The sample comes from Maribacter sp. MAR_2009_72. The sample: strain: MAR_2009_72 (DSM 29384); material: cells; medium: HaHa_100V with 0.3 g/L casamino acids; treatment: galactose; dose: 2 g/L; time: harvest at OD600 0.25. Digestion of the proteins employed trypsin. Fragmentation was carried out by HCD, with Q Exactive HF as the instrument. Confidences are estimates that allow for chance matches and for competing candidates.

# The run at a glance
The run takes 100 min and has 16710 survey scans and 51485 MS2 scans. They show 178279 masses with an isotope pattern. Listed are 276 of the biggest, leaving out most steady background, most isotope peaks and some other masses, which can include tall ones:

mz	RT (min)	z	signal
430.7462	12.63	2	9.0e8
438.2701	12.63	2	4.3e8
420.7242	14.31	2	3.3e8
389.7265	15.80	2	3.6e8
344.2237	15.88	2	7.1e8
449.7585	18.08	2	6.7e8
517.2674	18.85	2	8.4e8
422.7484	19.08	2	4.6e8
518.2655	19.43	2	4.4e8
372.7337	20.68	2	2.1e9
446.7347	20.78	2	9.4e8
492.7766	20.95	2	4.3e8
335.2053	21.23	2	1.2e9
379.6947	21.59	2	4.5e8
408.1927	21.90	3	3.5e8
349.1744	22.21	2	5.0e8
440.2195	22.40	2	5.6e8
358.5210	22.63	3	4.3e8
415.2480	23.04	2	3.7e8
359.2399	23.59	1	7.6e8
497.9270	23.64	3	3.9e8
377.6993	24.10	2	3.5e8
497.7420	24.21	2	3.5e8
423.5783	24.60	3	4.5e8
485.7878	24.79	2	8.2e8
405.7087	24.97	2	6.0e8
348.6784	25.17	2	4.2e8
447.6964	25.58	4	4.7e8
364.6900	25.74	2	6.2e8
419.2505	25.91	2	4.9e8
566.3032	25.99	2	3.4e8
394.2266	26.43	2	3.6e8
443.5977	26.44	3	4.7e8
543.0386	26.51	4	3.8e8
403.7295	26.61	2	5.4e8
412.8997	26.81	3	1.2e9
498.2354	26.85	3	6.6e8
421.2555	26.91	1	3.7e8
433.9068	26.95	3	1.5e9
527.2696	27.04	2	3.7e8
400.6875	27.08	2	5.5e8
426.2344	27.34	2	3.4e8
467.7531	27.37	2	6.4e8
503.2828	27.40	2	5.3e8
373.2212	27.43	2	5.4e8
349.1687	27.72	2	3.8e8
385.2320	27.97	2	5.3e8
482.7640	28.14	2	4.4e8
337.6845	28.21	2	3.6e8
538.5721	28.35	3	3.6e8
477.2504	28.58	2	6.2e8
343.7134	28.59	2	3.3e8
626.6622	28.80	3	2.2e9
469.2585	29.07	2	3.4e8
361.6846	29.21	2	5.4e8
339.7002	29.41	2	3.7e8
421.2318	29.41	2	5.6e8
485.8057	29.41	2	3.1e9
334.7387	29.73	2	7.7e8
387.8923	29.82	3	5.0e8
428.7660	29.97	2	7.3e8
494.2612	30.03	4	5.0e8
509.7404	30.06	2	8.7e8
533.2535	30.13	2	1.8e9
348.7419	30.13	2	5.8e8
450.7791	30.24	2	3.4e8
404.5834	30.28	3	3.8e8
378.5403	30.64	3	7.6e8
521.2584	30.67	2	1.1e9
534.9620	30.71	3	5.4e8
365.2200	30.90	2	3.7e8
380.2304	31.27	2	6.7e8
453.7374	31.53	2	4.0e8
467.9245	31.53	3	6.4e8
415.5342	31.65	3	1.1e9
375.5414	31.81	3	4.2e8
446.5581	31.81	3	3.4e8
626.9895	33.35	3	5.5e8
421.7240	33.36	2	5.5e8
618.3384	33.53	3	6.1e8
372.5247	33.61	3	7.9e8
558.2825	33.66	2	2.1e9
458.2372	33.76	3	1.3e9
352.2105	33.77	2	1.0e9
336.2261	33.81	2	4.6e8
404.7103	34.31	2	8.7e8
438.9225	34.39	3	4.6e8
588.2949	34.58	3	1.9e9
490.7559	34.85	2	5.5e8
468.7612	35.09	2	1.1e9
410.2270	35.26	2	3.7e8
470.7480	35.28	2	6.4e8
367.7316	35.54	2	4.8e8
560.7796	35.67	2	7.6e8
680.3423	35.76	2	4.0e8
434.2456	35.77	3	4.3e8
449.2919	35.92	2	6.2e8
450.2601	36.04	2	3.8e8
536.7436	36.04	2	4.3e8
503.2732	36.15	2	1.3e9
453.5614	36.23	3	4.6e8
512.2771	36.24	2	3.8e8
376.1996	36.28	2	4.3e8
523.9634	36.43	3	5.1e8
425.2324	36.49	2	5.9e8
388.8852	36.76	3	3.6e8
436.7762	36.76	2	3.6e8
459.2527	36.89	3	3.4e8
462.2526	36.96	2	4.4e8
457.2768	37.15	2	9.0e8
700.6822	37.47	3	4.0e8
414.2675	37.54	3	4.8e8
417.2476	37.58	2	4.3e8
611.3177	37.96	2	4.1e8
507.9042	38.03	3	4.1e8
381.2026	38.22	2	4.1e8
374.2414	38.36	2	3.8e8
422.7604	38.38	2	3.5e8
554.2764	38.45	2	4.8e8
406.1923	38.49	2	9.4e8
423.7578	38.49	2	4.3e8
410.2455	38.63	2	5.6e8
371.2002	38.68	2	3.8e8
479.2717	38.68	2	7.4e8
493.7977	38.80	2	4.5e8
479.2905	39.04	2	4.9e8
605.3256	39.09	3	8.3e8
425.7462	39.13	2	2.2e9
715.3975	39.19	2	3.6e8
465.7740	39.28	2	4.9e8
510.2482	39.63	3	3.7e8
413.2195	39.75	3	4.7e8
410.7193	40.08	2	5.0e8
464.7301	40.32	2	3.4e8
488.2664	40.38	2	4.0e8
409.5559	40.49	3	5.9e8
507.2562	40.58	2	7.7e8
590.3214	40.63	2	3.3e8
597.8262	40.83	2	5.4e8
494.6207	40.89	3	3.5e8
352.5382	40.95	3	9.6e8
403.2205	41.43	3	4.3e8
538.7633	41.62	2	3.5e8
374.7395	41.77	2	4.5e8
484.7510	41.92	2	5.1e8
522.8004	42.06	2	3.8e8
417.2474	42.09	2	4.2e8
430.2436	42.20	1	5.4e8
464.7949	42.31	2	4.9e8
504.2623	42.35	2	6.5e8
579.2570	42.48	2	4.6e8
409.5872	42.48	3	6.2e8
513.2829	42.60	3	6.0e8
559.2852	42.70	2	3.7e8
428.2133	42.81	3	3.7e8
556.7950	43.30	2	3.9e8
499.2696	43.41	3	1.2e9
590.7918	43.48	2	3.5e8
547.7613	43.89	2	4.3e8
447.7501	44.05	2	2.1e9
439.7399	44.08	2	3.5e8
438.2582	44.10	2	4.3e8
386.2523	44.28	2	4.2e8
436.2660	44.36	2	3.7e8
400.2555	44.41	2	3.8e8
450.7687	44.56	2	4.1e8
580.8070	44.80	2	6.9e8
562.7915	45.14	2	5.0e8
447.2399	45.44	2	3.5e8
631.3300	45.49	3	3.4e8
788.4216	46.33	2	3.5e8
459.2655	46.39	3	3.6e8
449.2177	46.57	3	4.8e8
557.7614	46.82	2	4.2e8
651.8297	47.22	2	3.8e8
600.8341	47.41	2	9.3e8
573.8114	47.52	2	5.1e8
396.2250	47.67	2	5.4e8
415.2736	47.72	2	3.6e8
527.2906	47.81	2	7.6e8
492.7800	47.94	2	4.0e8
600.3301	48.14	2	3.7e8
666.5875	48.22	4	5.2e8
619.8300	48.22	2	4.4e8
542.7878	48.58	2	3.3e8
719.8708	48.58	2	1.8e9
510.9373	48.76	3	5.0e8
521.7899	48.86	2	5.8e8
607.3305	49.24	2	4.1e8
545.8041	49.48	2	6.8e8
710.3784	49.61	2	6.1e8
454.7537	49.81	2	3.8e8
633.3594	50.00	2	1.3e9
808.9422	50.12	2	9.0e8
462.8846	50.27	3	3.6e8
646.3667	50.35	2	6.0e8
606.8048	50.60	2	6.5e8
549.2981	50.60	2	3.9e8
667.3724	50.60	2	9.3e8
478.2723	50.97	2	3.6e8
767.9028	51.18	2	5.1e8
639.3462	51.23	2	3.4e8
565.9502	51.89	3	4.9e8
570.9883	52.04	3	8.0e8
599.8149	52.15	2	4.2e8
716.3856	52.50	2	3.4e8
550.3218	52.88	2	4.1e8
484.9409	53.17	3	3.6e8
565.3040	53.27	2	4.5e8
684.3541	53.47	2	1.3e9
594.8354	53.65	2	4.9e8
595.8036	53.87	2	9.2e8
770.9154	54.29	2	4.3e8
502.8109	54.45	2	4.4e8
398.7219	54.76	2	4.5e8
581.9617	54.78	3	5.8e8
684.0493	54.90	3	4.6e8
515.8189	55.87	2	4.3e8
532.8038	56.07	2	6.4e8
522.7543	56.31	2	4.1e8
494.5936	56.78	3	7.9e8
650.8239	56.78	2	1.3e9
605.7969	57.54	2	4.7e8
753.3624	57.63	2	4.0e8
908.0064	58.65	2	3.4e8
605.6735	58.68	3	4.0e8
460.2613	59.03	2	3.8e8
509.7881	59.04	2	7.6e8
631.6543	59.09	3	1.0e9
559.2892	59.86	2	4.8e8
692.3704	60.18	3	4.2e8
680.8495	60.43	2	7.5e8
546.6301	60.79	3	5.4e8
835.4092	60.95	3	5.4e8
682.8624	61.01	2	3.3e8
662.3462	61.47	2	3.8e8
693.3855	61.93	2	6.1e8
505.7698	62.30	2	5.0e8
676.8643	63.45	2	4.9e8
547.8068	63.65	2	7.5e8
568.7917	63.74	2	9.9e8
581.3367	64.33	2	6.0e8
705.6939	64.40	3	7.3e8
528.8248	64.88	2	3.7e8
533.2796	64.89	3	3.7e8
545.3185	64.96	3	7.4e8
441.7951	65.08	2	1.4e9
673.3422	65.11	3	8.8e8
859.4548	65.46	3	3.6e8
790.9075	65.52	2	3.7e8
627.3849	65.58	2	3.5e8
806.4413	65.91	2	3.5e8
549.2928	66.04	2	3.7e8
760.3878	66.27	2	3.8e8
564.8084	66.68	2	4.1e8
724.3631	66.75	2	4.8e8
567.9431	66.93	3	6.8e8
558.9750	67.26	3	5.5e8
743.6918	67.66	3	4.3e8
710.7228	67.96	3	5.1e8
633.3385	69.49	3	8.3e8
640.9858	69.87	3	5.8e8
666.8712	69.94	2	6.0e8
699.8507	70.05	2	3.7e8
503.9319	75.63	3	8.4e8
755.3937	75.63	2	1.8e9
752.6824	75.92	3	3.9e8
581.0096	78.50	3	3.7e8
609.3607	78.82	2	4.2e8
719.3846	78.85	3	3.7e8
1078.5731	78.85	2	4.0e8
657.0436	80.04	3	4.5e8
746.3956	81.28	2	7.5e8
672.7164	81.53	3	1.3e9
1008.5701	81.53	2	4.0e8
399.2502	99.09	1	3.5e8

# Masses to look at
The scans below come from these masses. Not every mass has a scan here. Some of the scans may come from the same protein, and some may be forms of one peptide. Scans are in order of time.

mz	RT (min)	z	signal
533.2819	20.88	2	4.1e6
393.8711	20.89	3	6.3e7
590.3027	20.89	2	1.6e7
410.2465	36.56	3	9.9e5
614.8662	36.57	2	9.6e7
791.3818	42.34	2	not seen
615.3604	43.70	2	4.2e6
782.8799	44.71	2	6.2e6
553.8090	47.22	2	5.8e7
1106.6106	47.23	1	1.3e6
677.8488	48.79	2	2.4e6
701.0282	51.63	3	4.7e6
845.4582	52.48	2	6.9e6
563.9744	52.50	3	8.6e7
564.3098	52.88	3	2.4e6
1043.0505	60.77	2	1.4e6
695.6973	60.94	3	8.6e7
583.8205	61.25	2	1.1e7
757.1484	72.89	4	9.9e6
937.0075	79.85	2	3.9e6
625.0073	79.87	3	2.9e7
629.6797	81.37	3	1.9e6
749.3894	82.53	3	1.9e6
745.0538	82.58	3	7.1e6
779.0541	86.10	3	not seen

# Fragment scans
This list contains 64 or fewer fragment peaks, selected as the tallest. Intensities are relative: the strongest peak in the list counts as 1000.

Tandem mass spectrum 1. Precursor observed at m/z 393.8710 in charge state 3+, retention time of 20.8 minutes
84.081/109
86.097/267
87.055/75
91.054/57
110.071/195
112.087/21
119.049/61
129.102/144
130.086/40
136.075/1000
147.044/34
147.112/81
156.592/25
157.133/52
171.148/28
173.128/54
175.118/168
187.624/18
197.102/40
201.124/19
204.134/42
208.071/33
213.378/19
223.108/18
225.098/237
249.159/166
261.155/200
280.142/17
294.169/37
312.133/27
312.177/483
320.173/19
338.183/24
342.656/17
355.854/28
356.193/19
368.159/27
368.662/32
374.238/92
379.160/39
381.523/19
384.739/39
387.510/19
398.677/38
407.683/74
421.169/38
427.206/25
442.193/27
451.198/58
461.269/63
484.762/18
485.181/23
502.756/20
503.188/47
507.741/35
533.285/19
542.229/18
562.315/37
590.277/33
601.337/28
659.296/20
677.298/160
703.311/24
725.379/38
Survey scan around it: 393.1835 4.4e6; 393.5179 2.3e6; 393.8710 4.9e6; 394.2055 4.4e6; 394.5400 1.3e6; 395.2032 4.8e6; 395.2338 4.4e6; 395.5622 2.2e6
Sequence: NPDKYTSLGGK
Assignment confidence: almost certain, 99%
Source protein: ATP-dependent zinc metalloprotease FtsH (ftsH, A0A1H4J9T0, Maribacter dokdonensis)
What each peak is:
136.075  imm(Y)
86.097  imm(L/I)
261.155  y3
129.102  y1-H2O
84.081  imm(K-NH3)
374.238  y4
147.112  y1
87.055  a1
461.269  y5
204.134  y2
130.086  y1-NH3
725.379  y7
562.315  y6
355.854  y10+++
533.285  y10++
187.624  y4++
484.762  y9++

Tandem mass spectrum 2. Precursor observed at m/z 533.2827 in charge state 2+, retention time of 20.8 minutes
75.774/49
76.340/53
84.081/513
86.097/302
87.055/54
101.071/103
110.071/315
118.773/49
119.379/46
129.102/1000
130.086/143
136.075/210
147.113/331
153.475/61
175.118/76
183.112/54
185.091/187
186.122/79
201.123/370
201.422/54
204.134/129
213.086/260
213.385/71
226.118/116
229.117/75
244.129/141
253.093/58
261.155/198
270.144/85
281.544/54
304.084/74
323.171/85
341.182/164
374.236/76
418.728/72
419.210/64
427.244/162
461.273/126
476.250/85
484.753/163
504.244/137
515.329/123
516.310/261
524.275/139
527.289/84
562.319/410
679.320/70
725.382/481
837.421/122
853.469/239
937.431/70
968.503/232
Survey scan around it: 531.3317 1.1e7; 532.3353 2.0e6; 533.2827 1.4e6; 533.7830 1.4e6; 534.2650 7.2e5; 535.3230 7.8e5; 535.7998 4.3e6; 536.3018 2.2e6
Relative to scan 1, the neutral mass is about 114.04 Da lighter. The two peak together, so the shorter may have broken off the longer in the ion source. The peaks in common include scan 1's y1, y2, y3, y4, y5, y6, y7 and y9++.
Sequence: PDKYTSLGGK
Assignment confidence: almost certain, 99%
Source protein: ATP-dependent zinc metalloprotease FtsH (ftsH, A0A1H4J9T0, Maribacter dokdonensis)
What each peak is:
129.102  y1-H2O
84.081  imm(K-NH3)
725.382  y7
562.319  y6
201.123  internal SL
147.113  y1
86.097  imm(L/I)
213.086  b2
853.469  y8
968.503  y9
136.075  imm(Y)
261.155  y3
185.091  a2
341.182  b3
484.753  y9++
427.244  y8++
130.086  y1-NH3
244.129  y3-NH3
524.275  parent-H2O++
504.244  b4
204.134  y2
461.273  y5
476.250  a4
323.171  b3-H2O
186.122  y2-H2O
374.236  y4
418.728  y8-NH3++
183.112  internal SL-H2O

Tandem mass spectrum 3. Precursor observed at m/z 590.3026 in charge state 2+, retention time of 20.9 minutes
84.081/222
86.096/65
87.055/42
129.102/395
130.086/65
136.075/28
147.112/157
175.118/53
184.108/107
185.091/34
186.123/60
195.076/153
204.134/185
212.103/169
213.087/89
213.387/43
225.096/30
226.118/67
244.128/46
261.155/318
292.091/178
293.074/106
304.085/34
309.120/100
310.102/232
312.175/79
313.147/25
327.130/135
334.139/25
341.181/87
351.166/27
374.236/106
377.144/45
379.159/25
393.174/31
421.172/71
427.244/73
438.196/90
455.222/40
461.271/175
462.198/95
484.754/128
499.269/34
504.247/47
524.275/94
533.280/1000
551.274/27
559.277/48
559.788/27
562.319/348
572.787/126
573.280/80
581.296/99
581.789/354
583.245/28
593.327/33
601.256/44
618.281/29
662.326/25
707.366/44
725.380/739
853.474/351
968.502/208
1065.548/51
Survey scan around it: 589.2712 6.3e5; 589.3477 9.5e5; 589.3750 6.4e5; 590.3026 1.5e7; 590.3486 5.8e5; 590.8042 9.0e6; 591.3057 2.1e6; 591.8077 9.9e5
Same neutral mass as scan 1, at another charge and at about the same time. Recurring here: scan 1's y2, y3, y4, y5, y6, y7, y9++ and y10++.
Sequence: NPDKYTSLGGK
Assignment confidence: almost certain, 99%
Source protein: ATP-dependent zinc metalloprotease FtsH (ftsH, A0A1H4J9T0, Maribacter dokdonensis)
What each peak is:
533.280  y10++
725.380  y7
129.102  y1-H2O
581.789  parent-NH3++
853.474  y8
562.319  y6
261.155  y3
310.102  b3-NH3
84.081  imm(K-NH3)
968.502  y9
204.134  y2
461.271  y5
212.103  b2
147.112  y1
195.076  b2-NH3
327.130  b3
484.754  y9++
184.108  a2
374.236  y4
309.120  b3-H2O
581.296  parent-H2O++
524.275  y10-H2O++
438.196  b4-NH3
213.087  internal PD
341.181  internal PDK
427.244  y8++
130.086  y1-NH3
86.096  imm(L/I)
186.123  y2-H2O
1065.548  y10
504.247  internal PDKY
244.128  y3-NH3
707.366  y7-H2O
601.256  b5-NH3
87.055  a1
455.222  b4
185.091  internal PD-CO
618.281  b5
136.075  imm(Y)
351.166  b6-H2O++

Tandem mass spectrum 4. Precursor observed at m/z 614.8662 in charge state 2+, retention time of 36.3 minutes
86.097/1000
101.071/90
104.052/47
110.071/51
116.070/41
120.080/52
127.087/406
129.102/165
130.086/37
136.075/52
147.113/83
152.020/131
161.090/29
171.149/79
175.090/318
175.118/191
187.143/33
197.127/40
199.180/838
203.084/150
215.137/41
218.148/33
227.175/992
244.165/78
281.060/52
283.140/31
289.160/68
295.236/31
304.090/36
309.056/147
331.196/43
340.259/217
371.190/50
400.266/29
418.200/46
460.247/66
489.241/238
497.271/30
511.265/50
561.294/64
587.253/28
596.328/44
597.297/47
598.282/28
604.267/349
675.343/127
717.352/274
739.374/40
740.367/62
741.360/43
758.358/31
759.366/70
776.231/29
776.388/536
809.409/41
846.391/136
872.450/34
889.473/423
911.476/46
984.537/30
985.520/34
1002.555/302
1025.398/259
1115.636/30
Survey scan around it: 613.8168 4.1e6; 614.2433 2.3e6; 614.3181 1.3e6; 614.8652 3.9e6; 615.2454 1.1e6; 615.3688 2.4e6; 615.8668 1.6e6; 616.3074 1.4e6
Sequence: ILIITNTNQAK
Assignment confidence: almost certain, 99%
Source protein: ATP-dependent zinc metalloprotease FtsH (ftsH, A0A1H4J9T0, Maribacter dokdonensis)
What each peak is:
86.097  imm(L/I)
227.175  b2
199.180  a2
776.388  y7
889.473  y8
1002.555  y9
340.259  b3
129.102  y1-H2O
675.343  y6
101.071  imm(Q)
147.113  y1
759.366  y7-NH3
460.247  y4
561.294  y5
215.137  internal IT
197.127  internal IT-H2O
130.086  y1-NH3
872.450  y8-NH3
985.520  y9-NH3
187.143  internal IT-CO
218.148  y2
1115.636  y10
984.537  y9-H2O

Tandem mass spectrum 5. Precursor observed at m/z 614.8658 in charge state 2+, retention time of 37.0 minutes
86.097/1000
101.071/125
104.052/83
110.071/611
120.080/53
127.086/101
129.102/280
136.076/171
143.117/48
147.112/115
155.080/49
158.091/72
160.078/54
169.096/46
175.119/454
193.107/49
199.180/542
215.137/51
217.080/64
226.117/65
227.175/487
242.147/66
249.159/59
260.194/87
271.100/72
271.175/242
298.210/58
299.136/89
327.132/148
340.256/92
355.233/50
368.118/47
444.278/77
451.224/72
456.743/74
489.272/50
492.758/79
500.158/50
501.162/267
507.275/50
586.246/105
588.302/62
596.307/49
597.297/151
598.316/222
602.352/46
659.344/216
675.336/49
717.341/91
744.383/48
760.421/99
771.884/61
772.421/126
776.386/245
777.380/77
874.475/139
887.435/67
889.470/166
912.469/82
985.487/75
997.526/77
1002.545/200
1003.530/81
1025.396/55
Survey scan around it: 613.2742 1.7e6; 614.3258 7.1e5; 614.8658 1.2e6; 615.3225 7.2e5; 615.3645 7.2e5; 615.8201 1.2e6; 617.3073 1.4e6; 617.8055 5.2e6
The same precursor as scan 4. Shared peaks include scan 4's b2, b3, y1, y6, y7, y8 and y9.
Sequence: ILIITNTNQAK
Assignment confidence: almost certain, 99%
Source protein: ATP-dependent zinc metalloprotease FtsH (ftsH, A0A1H4J9T0, Maribacter dokdonensis)
What each peak is:
86.097  imm(L/I)
199.180  a2
227.175  b2
129.102  y1-H2O
776.386  y7
1002.545  y9
889.470  y8
101.071  imm(Q)
147.112  y1
340.256  b3
675.336  y6

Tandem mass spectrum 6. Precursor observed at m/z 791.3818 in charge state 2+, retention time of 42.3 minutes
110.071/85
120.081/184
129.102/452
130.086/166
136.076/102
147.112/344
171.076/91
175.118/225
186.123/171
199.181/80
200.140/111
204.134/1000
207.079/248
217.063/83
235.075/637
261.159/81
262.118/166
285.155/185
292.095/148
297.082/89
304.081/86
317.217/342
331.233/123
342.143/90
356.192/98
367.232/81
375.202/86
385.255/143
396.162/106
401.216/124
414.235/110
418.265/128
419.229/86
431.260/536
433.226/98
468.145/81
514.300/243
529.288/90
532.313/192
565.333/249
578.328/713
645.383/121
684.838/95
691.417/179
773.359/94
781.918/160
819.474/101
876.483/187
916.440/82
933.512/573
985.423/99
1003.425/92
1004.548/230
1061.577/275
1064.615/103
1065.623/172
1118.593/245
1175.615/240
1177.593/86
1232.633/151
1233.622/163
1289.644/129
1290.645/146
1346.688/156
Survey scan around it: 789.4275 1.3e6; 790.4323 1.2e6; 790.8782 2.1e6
Sequence: M(+15.99)SGGGGGGAGGQIFNIGK via the M+1 peak
Assignment confidence: almost certain, 99%
Source protein: ATP-dependent zinc metalloprotease FtsH (ftsH, A0A1H4J9T0, Maribacter dokdonensis)
What each peak is:
204.134  y2
578.328  y5
235.075  b2
933.512  y9
431.260  y4
129.102  y1-H2O
147.112  y1
317.217  y3
1061.577  y11
207.079  a2
1118.593  y12
1175.615  y13
1004.548  y10
285.155  internal NIG
120.081  imm(F)
691.417  y6
186.123  y2-H2O
130.086  y1-NH3
262.118  internal FN
1346.688  y16
1232.633  y14
292.095  b3
414.235  y4-NH3
819.474  y7
356.192  internal GGQI
1003.425  b13
171.076  b2-CH4SO
342.143  b5-CH4SO
375.202  internal IFN
217.063  b2-H2O
261.159  internal IF

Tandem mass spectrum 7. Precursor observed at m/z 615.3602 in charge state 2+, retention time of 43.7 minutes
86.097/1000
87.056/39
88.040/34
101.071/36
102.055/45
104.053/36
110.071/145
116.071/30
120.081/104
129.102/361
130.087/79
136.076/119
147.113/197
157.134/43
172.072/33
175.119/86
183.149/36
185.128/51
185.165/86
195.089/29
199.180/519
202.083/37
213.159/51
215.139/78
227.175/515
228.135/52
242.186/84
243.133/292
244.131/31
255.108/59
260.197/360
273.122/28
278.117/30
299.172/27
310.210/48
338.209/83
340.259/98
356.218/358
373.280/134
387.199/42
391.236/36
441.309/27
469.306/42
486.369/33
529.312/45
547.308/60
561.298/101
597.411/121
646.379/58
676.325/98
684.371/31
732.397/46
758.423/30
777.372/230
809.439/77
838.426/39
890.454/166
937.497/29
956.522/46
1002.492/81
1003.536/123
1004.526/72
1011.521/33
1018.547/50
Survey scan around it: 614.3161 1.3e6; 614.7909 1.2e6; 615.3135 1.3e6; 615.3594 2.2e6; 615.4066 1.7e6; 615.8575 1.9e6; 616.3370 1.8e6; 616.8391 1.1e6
Against scan 4, the neutral mass is about 0.99 Da heavier. Shared peaks include scan 4's b2, b3, y1 and y5. Moved by the same mass: scan 4's y6 to 676.325, y7 to 777.372, y8 to 890.454, y9 to 1003.536.
Sequence: ILIITN(+0.98)TNQAK
Assignment confidence: highly likely, 95%
Source protein: ATP-dependent zinc metalloprotease FtsH (ftsH, A0A1H4J9T0, Maribacter dokdonensis)
What each peak is:
86.097  imm(L/I)
199.180  a2
227.175  b2
129.102  y1-H2O
777.372  y7
147.113  y1
890.454  y8
1003.536  y9
561.298  y5
676.325  y6
340.259  b3
130.087  y1-NH3
215.139  internal IT
87.056  imm(N)
101.071  imm(Q)
441.309  internal LIIT

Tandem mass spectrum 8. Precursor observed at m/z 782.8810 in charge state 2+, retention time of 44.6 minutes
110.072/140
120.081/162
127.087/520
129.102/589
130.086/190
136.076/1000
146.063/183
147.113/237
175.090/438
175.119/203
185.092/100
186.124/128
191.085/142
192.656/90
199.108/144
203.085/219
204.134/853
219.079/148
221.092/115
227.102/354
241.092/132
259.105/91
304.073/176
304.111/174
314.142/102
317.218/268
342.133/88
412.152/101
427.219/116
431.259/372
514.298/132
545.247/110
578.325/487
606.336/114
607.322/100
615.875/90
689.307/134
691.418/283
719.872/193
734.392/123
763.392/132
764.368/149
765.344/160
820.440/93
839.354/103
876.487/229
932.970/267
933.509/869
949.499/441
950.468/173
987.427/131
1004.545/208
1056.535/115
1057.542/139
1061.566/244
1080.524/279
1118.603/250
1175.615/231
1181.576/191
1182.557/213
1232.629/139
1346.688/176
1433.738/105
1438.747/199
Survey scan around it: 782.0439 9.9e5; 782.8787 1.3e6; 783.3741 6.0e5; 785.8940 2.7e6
Sequence: MSGGGGGGAGGQIFNIGK
Assignment confidence: almost certain, 99%
Source protein: ATP-dependent zinc metalloprotease FtsH (ftsH, A0A1H4J9T0, Maribacter dokdonensis)
What each peak is:
933.509  y9
204.134  y2
129.102  y1-H2O
578.325  y5
431.259  y4
691.418  y6
317.218  y3
1118.603  y12
1061.566  y11
147.113  y1
1175.615  y13
876.487  y8
1004.545  y10
130.086  y1-NH3
1346.688  y16
120.081  imm(F)
219.079  b2
191.085  a2
1232.629  y14
987.427  b13
186.124  y2-H2O
314.142  internal AGGQ

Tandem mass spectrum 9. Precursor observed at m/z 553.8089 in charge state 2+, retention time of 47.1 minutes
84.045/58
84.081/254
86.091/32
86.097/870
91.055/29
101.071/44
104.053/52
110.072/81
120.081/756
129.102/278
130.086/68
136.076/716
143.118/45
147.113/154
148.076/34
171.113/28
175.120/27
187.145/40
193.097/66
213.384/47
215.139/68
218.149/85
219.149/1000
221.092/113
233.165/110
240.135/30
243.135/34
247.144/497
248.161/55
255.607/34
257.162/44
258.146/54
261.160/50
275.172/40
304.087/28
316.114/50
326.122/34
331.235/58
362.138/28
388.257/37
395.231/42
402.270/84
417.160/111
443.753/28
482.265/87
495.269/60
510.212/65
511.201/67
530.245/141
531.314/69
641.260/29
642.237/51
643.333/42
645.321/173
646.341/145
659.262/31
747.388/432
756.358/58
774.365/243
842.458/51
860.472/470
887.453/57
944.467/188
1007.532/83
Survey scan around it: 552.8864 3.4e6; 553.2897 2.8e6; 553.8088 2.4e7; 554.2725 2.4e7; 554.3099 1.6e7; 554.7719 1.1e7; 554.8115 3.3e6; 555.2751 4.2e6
Sequence: VFLTDEAIAK
Assignment confidence: almost certain, 99%
Source protein: ATP-dependent zinc metalloprotease FtsH (ftsH, A0A1H4J9T0, Maribacter dokdonensis)
What each peak is:
219.149  a2
86.097  imm(L/I)
120.081  imm(F)
247.144  b2
860.472  y8
747.388  y7
129.102  y1-H2O
84.081  imm(K-NH3)
147.113  y1
646.341  y6
417.160  internal TDEA
233.165  internal FL-CO
218.149  y2
402.270  y4
1007.532  y9
531.314  y5
215.139  internal LT
130.086  y1-NH3
495.269  y9-H2O++
331.235  y3
84.045  imm(E-H2O)
842.458  y8-H2O
316.114  internal DEA
261.160  internal FL
187.145  internal LT-CO

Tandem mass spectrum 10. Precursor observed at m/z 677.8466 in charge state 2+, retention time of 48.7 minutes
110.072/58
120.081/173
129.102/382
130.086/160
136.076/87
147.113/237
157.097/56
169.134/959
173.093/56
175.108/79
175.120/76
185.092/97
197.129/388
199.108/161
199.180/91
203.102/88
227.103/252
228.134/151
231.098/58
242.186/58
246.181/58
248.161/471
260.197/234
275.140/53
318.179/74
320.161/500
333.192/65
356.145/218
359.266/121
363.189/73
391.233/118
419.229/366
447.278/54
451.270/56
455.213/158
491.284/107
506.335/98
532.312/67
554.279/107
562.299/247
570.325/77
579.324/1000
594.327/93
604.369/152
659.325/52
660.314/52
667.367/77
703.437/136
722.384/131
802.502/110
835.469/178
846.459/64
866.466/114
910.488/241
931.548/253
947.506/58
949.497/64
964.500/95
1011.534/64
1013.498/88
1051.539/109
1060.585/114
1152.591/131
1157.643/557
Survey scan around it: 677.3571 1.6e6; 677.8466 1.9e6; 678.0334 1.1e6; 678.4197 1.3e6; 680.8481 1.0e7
Sequence: TTTSELQE(+14.02)YLR
Assignment confidence: about even, 40%
Other possibilities: something else - about even, 60%
Source protein: ATP-dependent zinc metalloprotease FtsH (ftsH, A0A1H4J9T0, Maribacter dokdonensis) (or a close relative), if the peptide is right
What each peak is:
835.469  y6
1152.591  y9
722.384  y5
1051.539  y8
185.092  b2-H2O
964.500  y7
594.327  y4
203.102  b2
136.076  imm(Y)
175.108  a2
175.120  y1
451.270  y3

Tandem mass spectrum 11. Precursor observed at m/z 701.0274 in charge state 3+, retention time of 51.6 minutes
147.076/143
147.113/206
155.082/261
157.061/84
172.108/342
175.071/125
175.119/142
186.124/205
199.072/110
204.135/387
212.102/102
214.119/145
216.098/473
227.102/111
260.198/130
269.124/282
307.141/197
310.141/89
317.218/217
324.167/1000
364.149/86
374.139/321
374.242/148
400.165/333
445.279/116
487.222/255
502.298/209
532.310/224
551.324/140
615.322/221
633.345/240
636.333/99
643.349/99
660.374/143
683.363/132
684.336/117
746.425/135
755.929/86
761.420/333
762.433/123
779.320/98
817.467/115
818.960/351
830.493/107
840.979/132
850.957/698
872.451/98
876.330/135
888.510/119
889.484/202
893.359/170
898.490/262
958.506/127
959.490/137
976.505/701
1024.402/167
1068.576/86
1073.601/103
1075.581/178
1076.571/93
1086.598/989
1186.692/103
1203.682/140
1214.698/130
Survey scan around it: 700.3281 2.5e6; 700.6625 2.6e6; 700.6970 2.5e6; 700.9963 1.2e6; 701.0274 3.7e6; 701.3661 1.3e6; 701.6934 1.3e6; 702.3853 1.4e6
Sequence: GGPGMPEM(+15.99)LKPTAAIMGAGLGK via the M+1 peak
Assignment confidence: almost certain, 99%
Source protein: Dihydroxy-acid dehydratase (ilvD, A0A1H4R1Z5, Maribacter dokdonensis)
What each peak is:
1086.598  y12
850.957  y17++
204.135  y2
818.960  y17-CH4SO++
400.165  b5
374.139  internal PEM(+15.99)
269.124  b4
487.222  internal PEM(+15.99)L
633.345  y7
615.322  internal PEM(+15.99)LK
317.218  y3
502.298  y6
147.113  y1
186.124  y2-H2O
374.242  y4
746.425  y8
1214.698  y13
445.279  y5
817.467  y9
212.102  b3
1068.576  y12-H2O

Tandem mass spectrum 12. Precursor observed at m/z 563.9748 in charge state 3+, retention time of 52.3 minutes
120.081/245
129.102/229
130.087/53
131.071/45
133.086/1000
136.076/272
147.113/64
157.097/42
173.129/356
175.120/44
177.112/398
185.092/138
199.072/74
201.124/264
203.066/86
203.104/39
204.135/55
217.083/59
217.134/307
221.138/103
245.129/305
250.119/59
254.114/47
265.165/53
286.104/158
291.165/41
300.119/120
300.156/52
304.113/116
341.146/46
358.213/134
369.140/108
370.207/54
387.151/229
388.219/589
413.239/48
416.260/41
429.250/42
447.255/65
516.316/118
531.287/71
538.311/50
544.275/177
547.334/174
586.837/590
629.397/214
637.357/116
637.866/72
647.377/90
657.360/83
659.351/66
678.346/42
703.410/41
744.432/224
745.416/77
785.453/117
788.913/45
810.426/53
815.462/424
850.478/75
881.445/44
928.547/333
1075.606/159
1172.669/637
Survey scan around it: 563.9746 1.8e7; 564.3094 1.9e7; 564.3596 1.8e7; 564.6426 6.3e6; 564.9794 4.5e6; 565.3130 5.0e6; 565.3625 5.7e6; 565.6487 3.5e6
Sequence: ISDTTPFLADLKPSGK
Assignment confidence: almost certain, 98%
Source protein: Dihydroxy-acid dehydratase (ilvD, A0A1H4R1Z5, Maribacter dokdonensis)
What each peak is:
1172.669  y11
586.837  y11++
388.219  y4
815.462  y8
173.129  a2
928.547  y9
217.134  internal PF-CO
245.129  internal PF
201.124  b2
120.081  imm(F)
129.102  y1-H2O
744.432  y7
629.397  y6
544.275  internal PFLAD
1075.606  y10
286.104  internal SDT-H2O
185.092  internal PS
358.213  internal PFL
516.316  y5
304.113  internal SDT
637.357  y12++
203.066  internal SD
657.360  internal PFLADL
199.072  internal DT-H2O
147.113  y1
217.083  internal DT
204.135  y2
370.207  y4-H2O
130.087  y1-NH3
300.156  internal TTP
538.311  y10++
413.239  internal LADL
788.913  y15++
157.097  internal PS-CO
429.250  internal PFLA
291.165  y3
203.104  internal TT

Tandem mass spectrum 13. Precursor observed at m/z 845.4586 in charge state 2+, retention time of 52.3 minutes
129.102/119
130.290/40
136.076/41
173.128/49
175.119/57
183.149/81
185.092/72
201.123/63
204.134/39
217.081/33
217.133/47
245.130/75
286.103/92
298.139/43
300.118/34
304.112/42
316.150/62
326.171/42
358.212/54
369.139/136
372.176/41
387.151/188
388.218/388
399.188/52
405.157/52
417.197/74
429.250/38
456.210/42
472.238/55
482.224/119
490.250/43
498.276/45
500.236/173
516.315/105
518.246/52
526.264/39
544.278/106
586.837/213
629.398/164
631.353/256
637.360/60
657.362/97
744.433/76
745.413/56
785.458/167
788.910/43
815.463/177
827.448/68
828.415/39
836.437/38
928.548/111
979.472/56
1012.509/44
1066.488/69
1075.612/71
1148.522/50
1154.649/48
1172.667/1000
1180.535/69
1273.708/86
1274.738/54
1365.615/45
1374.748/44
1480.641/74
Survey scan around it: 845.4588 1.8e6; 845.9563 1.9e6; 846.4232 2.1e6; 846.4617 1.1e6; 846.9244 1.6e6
Same neutral mass as scan 12, at another charge and at about the same time. Recurring here: that scan's y7, y8, y9, y10, y11, y11++, y12++ and y15++.
Sequence: ISDTTPFLADLKPSGK
Assignment confidence: almost certain, 98%
Source protein: Dihydroxy-acid dehydratase (ilvD, A0A1H4R1Z5, Maribacter dokdonensis)
What each peak is:
1172.667  y11
388.218  y4
586.837  y11++
815.463  y8
500.236  b5-H2O
629.398  y6
129.102  y1-H2O
928.548  y9
544.278  internal PFLAD
516.315  y5
657.362  internal PFLADL
286.103  internal SDT-H2O
1273.708  y12
744.433  y7
245.130  internal PF
417.197  b4
185.092  internal PS
1075.612  y10
201.123  b2
316.150  b3
637.360  y12++
358.212  internal PFL
399.188  b4-H2O
518.246  b5
173.128  a2
1154.649  y11-H2O
217.133  internal PF-CO
1374.748  y13
490.250  a5
788.910  y15++
298.139  b3-H2O
304.112  internal SDT
204.134  y2
429.250  internal PFLA
217.081  internal DT

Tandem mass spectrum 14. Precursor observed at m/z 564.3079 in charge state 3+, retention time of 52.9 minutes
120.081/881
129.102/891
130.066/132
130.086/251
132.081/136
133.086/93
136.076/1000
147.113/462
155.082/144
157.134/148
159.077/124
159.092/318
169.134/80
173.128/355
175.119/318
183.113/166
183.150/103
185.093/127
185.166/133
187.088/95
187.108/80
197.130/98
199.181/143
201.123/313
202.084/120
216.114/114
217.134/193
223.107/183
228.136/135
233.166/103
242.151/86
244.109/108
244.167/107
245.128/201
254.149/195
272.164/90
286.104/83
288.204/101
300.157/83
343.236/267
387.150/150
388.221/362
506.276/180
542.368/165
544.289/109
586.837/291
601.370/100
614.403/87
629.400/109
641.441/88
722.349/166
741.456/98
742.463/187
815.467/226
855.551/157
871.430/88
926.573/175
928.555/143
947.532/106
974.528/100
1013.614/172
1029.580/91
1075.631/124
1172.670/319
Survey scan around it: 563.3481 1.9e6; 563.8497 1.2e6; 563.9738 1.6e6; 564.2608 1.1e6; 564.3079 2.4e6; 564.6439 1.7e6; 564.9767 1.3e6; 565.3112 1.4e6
Sequence: ISDTTPFLADLKPSGK via the M+1 peak
Assignment confidence: more likely than not, 70%
Other possibilities: ISDTTPFIADLKPSGK via the M+1 peak - less likely, 30%
Source protein: Dihydroxy-acid dehydratase (ilvD, A0A1H4R1Z5, Maribacter dokdonensis)
What each peak is, taking the likeliest candidate:
129.102  y1-H2O
120.081  imm(F)
147.113  y1
388.221  y4
173.128  a2
1172.670  y11
201.123  b2
586.837  y11++
130.086  y1-NH3
815.467  y8
183.113  b2-H2O
928.555  y9
1075.631  y10
629.400  y6
300.157  internal TTP
187.108  y2-NH3

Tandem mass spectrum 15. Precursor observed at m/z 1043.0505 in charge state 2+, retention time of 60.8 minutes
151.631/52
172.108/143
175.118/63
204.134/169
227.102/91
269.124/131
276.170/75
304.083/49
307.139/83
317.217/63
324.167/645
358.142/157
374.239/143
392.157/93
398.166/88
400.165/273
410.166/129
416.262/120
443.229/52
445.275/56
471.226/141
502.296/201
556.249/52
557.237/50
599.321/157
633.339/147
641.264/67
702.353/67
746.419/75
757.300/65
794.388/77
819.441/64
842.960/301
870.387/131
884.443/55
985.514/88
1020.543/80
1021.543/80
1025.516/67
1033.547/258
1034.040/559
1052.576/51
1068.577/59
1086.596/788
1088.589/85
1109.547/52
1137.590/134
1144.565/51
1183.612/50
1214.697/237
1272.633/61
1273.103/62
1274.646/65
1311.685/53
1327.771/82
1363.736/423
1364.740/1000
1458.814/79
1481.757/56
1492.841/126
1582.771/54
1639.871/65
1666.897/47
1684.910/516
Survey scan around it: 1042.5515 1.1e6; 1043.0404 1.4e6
Sequence: GGPGMPEMLKPTAAIMGAGLGK via the M+1 peak
Assignment confidence: highly likely, 90%
Source protein: Dihydroxy-acid dehydratase (ilvD, A0A1H4R1Z5, Maribacter dokdonensis)
What each peak is:
1086.596  y12
1684.910  y17
842.960  y17++
400.165  b5
1214.697  y13
502.296  y6
204.134  y2
599.321  internal PEMLK
358.142  internal MPE
633.339  y7
374.239  y4
471.226  internal PEML
269.124  b4
870.387  b9
227.102  internal PE
985.514  y20++
1327.771  y14
1458.814  y15
746.419  y8
757.300  b8
317.217  y3
1068.577  y12-H2O
445.275  y5
884.443  b19++
1582.771  b16
1666.897  y17-H2O

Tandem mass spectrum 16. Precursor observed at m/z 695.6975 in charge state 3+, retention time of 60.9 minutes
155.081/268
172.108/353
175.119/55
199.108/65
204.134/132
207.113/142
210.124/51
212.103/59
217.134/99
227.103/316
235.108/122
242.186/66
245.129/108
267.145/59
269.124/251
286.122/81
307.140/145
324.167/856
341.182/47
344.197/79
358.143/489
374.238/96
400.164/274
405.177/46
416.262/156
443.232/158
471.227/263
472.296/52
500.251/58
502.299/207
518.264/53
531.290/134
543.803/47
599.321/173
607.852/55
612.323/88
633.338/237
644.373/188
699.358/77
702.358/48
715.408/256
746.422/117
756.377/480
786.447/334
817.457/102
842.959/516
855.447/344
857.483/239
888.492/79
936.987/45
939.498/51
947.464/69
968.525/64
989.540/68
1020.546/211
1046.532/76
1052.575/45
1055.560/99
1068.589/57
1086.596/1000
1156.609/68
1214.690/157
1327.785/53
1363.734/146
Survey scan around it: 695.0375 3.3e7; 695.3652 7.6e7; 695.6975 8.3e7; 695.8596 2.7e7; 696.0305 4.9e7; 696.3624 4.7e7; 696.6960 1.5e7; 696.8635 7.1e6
Sequence: GGPGMPEMLKPTAAIMGAGLGK via the M+1 peak
Assignment confidence: almost certain, 99%
Source protein: Dihydroxy-acid dehydratase (ilvD, A0A1H4R1Z5, Maribacter dokdonensis)
What each peak is:
1086.596  y12
842.959  y17++
358.143  internal MPE
400.164  b5
471.227  internal PEML
269.124  b4
633.338  y7
502.299  y6
599.321  internal PEMLK
1214.690  y13
204.134  y2
746.422  y8
817.457  y9
374.238  y4
286.122  internal PGM
888.492  y10
989.540  y11
212.103  b3
1068.589  y12-H2O
607.852  y13++
1327.785  y14
543.803  y12++
341.182  internal PTAA
936.987  y19++

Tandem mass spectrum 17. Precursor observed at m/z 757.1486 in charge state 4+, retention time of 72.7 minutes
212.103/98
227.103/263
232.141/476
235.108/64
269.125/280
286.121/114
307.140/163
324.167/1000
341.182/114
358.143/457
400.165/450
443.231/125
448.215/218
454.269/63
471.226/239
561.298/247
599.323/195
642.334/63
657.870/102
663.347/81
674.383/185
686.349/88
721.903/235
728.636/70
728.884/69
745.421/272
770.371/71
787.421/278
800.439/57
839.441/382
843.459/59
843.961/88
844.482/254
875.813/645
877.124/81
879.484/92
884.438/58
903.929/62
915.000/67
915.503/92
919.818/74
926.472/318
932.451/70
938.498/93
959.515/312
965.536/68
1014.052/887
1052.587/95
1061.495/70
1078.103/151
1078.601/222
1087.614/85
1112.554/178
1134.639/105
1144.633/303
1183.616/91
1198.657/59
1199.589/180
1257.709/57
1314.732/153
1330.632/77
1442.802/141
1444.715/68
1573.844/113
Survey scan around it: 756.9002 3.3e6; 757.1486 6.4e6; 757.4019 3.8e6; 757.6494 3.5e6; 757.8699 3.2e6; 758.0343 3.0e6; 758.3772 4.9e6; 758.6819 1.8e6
Sequence: GGPGMPEMLKPTAAIMGAGLGKDVALITDGR via the M+1 peak
Assignment confidence: almost certain, 99%
Source protein: Dihydroxy-acid dehydratase (ilvD, A0A1H4R1Z5, Maribacter dokdonensis)
What each peak is:
1014.052  y21++
875.813  y26+++
232.141  y2
358.143  internal MPE
400.165  b5
959.515  y9
1144.633  y11
269.125  b4
787.421  y16++
745.421  y7
227.103  internal PE
844.482  y8
561.298  y5
471.226  internal PEML
721.903  y15++
1078.601  y22++ isotope
448.215  y4
599.323  internal PEMLK
674.383  y6
1314.732  y13
1078.103  y22++
1442.802  y15
286.121  internal PGM
341.182  internal PTAA
1573.844  y16
1134.639  y23++
657.870  y13++
212.103  b3
938.498  y28+++
915.503  y19++ isotope
879.484  y18++
843.961  y17++
1087.614  y10
932.451  b20-NH3++
965.536  y20++
915.000  y19++
454.269  internal PTAAI
843.459  y25+++
884.438  b19++
1257.709  y12
800.439  y24+++

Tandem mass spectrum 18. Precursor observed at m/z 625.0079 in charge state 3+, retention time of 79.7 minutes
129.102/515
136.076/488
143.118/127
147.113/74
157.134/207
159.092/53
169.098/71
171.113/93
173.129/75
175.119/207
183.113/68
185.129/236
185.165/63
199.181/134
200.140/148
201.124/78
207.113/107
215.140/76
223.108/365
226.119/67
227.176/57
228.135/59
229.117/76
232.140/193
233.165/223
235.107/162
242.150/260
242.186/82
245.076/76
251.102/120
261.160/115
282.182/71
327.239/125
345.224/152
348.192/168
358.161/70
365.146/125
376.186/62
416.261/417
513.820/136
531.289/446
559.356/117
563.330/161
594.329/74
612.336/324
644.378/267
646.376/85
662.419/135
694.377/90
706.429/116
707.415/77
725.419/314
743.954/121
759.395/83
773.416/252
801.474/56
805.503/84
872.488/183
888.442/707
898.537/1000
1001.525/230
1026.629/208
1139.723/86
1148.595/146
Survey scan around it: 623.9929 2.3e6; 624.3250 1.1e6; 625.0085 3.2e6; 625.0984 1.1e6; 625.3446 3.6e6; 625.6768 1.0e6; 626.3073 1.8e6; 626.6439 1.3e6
Sequence: DKSPAIIFIDEIDAIGR
Assignment confidence: almost certain, 99%
Source protein: ATP-dependent zinc metalloprotease FtsH (ftsH, A0A1H4J9T0, Maribacter dokdonensis)
What each peak is:
888.442  y8
531.289  y5
416.261  y4
612.336  b6
725.419  b7
644.378  y6
242.150  internal AIG
773.416  y7
1001.525  y9
175.119  y1
232.140  y2
872.488  b8
345.224  y3
1148.595  y10
707.415  b7-H2O
594.329  b6-H2O
282.182  internal PAI
358.161  internal IDE
226.119  b2-H2O
376.186  internal FID

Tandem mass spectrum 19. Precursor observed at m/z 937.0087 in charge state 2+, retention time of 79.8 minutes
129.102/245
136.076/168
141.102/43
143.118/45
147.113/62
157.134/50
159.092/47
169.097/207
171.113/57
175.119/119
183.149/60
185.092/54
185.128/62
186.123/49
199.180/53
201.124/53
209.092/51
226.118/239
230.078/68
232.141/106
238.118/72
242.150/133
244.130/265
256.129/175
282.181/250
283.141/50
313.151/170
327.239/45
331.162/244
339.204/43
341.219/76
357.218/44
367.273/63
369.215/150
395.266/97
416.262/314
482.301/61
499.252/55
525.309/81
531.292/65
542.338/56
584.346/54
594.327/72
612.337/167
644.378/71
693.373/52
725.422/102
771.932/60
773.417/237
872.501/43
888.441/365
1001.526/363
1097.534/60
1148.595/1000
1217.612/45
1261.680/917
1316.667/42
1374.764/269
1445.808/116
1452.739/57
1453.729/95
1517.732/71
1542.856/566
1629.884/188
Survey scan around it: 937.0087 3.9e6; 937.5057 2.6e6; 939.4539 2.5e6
The same neutral mass as scan 18, at another charge and at about the same time. Recurring here: that scan's y2, y4, y5, y6, y7, y8, y9 and y10.
Sequence: DKSPAIIFIDEIDAIGR
Assignment confidence: almost certain, 99%
Source protein: ATP-dependent zinc metalloprotease FtsH (ftsH, A0A1H4J9T0, Maribacter dokdonensis)
What each peak is:
1148.595  y10
1261.680  y11
1542.856  y14
888.441  y8
1001.526  y9
416.262  y4
1374.764  y12
244.130  b2
282.181  internal PAI
331.162  b3
226.118  b2-H2O
773.417  y7
169.097  internal PA
1629.884  y15
256.129  internal SPA
313.151  b3-H2O
612.337  b6
369.215  internal SPAI
242.150  internal AIG
175.119  y1
1445.808  y13
232.141  y2
725.422  b7
395.266  internal PAII
594.327  b6-H2O
238.118  internal SPA-H2O
644.378  y6
531.292  y5
185.128  internal AI
771.932  y14++
171.113  internal IG
542.338  internal PAIIF
499.252  b5
185.092  internal SP
584.346  a6
157.134  internal AI-CO
143.118  internal IG-CO
141.102  internal PA-CO

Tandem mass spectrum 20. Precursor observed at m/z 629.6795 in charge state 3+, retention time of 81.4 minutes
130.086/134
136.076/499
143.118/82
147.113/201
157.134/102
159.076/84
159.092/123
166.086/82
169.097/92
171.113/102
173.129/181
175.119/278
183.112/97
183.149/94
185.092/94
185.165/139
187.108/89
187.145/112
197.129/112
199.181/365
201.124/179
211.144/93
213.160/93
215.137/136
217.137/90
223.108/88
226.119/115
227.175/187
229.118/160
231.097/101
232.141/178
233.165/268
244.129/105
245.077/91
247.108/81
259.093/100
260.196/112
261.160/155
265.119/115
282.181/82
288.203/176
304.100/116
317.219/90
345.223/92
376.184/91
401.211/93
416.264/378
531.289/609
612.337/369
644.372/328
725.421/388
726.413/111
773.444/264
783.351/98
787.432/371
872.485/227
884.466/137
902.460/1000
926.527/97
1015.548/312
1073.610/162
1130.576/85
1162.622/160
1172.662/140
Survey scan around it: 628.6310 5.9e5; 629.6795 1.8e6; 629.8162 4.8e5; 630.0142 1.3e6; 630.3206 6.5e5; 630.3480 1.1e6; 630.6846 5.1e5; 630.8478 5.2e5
Against scan 19, the neutral mass is about 14.01 Da heavier. The peaks in common include that scan's b2, b6, b7, y1, y2, y4, y5 and y6. Shifted by that mass: that scan's y7 to 787.432, y8 to 902.460, y9 to 1015.548, y10 to 1162.622.
Sequence: DKSPAIIFIDE(+14.02)IDAIGR
Assignment confidence: highly likely, 90%
Source protein: ATP-dependent zinc metalloprotease FtsH (ftsH, A0A1H4J9T0, Maribacter dokdonensis)
What each peak is:
902.460  y8
531.289  y5
725.421  b7
416.264  y4
787.432  y7
612.337  b6
199.181  internal II-CO
644.372  y6
1015.548  y9
175.119  y1
233.165  internal IF-CO
872.485  b8
227.175  internal II
201.124  internal ID-CO
232.141  y2
229.118  internal ID
1162.622  y10
261.160  internal IF
226.119  b2-H2O
244.129  b2
171.113  internal IG
231.097  internal DE(+14.02)-CO
259.093  internal DE(+14.02)
185.092  internal SP
169.097  internal PA
345.223  y3
376.184  internal FID
166.086  b3++
143.118  internal IG-CO
282.181  internal PAI

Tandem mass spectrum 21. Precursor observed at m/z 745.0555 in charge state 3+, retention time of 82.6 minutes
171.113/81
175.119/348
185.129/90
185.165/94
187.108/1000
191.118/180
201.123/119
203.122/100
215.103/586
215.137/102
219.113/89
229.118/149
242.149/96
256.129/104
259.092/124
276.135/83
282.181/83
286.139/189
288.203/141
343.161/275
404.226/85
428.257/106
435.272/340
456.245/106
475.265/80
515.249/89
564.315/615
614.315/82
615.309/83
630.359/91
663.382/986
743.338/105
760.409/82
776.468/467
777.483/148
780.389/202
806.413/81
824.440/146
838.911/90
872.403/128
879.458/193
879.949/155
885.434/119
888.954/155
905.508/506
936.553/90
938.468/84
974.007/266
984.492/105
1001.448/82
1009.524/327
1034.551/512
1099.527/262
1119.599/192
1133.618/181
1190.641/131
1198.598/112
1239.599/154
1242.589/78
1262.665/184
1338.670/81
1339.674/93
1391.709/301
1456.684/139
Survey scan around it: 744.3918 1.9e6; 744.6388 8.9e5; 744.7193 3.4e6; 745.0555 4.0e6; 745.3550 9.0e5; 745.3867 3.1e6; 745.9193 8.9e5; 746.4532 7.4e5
Sequence: DVAGLEGAKEEVEEIVEFLR via the M+1 peak
Assignment confidence: almost certain, 99%
Source protein: ATP-dependent zinc metalloprotease FtsH (ftsH, A0A1H4J9T0, Maribacter dokdonensis)
What each peak is:
187.108  a2
663.382  y5
564.315  y4
215.103  b2
1034.551  y8
905.508  y7
776.468  y6
175.119  y1
435.272  y3
1009.524  y18++
1391.709  y11
343.161  b4
974.007  y17++
1099.527  b11
286.139  b3
1262.665  y10
1133.618  y9
879.949  y15-H2O++
888.954  y15++
229.118  internal EV
824.440  y14++
288.203  y2
1456.684  b14
259.092  internal EE
201.123  internal EV-CO
1198.598  b12
456.245  b5
242.149  internal AGL
760.409  y12++
171.113  internal VA

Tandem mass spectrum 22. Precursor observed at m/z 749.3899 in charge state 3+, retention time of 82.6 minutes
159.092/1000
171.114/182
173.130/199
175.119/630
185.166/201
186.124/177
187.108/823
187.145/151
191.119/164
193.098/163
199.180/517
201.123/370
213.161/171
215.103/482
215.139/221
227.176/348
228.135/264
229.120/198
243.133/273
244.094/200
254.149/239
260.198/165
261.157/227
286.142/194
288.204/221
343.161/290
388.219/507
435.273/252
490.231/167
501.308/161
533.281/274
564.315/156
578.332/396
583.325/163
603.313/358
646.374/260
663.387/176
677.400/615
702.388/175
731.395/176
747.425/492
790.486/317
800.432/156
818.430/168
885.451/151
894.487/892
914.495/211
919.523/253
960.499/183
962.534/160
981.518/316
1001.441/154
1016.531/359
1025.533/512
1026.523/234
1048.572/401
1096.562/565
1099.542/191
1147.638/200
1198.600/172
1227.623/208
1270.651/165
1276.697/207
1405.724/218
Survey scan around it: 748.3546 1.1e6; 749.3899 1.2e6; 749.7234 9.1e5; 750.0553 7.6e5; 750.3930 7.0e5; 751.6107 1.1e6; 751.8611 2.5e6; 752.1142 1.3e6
Sequence: DVAGLEGAKEEVEEIVE(+14.02)FLR
Assignment confidence: highly likely, 90%
Source protein: ATP-dependent zinc metalloprotease FtsH (ftsH, A0A1H4J9T0, Maribacter dokdonensis)
What each peak is:
187.108  a2
175.119  y1
677.400  y5
215.103  b2
1048.572  y8
578.332  y4
1016.531  y18++
790.486  y6
343.161  b4
228.135  internal VAG
919.523  y7
435.273  y3
288.204  y2
1405.724  y11
1276.697  y10
1147.638  y9
286.142  b3
1099.542  b11
1198.600  b12

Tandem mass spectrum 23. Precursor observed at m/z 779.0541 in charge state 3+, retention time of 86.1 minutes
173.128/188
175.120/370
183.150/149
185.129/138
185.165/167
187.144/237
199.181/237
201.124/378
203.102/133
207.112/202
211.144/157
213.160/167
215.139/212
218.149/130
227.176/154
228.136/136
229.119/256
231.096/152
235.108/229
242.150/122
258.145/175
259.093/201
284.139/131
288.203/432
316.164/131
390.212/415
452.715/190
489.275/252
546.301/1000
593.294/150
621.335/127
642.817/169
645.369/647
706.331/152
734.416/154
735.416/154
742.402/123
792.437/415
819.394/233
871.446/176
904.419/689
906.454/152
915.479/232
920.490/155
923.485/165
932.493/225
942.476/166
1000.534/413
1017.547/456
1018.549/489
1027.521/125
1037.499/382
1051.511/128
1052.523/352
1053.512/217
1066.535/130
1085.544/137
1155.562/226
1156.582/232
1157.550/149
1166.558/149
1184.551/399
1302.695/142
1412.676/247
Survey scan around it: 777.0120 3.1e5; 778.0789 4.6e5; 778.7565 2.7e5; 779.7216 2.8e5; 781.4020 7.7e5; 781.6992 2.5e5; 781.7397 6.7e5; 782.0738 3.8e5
Sequence: VPFFSLSGSDFVEMFVGVGASR
Assignment confidence: highly likely, 90%
Source protein: ATP-dependent zinc metalloprotease FtsH (ftsH, A0A1H4J9T0, Maribacter dokdonensis)
What each peak is:
546.301  y6
645.369  y7
792.437  y8
390.212  y4
1037.499  b10
175.120  y1
1052.523  y10
489.275  y5
1412.676  b13
258.145  internal LSG
923.485  y9
906.454  y9-NH3
1166.558  b11-H2O
228.136  internal VGA
316.164  y3-NH3

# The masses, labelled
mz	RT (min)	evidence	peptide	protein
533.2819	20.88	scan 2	PDKYTSLGGK	ftsH
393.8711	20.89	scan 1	NPDKYTSLGGK	ftsH
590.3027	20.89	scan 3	NPDKYTSLGGK	ftsH
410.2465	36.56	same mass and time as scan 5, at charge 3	ILIITNTNQAK	ftsH
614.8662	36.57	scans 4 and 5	ILIITNTNQAK	ftsH
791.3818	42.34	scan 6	M(+15.99)SGGGGGGAGGQIFNIGK via the M+1 peak	ftsH
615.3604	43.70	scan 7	ILIITN(+0.98)TNQAK	ftsH
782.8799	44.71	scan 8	MSGGGGGGAGGQIFNIGK	ftsH
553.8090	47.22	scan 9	VFLTDEAIAK	ftsH
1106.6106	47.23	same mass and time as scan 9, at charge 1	VFLTDEAIAK	ftsH
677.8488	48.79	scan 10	TTTSELQE(+14.02)YLR (only a guess)	ftsH (or a close relative), if the peptide is right
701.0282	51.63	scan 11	GGPGMPEM(+15.99)LKPTAAIMGAGLGK via the M+1 peak	ilvD
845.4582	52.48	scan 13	ISDTTPFLADLKPSGK	ilvD
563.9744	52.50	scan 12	ISDTTPFLADLKPSGK	ilvD
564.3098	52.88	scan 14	ISDTTPFLADLKPSGK via the M+1 peak (I or L uncertain)	ilvD
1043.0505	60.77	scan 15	GGPGMPEMLKPTAAIMGAGLGK via the M+1 peak	ilvD
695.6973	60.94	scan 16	GGPGMPEMLKPTAAIMGAGLGK via the M+1 peak	ilvD
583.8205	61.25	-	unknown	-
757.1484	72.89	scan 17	GGPGMPEMLKPTAAIMGAGLGKDVALITDGR via the M+1 peak	ilvD
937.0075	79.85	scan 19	DKSPAIIFIDEIDAIGR	ftsH
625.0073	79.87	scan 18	DKSPAIIFIDEIDAIGR	ftsH
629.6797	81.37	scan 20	DKSPAIIFIDE(+14.02)IDAIGR	ftsH
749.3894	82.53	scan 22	DVAGLEGAKEEVEEIVE(+14.02)FLR	ftsH
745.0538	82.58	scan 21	DVAGLEGAKEEVEEIVEFLR via the M+1 peak	ftsH
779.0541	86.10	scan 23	VPFFSLSGSDFVEMFVGVGASR	ftsH

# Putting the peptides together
- Scans 1, 2, 3, 4, 5, 6, 7, 8, 9, 18, 19, 20, 21, 22 and 23: 8 peptides of ATP-dependent zinc metalloprotease FtsH (ftsH, A0A1H4J9T0, Maribacter dokdonensis). These scans cover residues 61-81, 162-179, 197-227, 255-276 and 286-302 of its 667 residues. Scan 10 may belong here too.
- Scans 11, 12, 13, 14, 15, 16 and 17: 3 peptides of Dihydroxy-acid dehydratase (ilvD, A0A1H4R1Z5, Maribacter dokdonensis). These scans cover residues 297-312 and 440-470 of its 558 residues.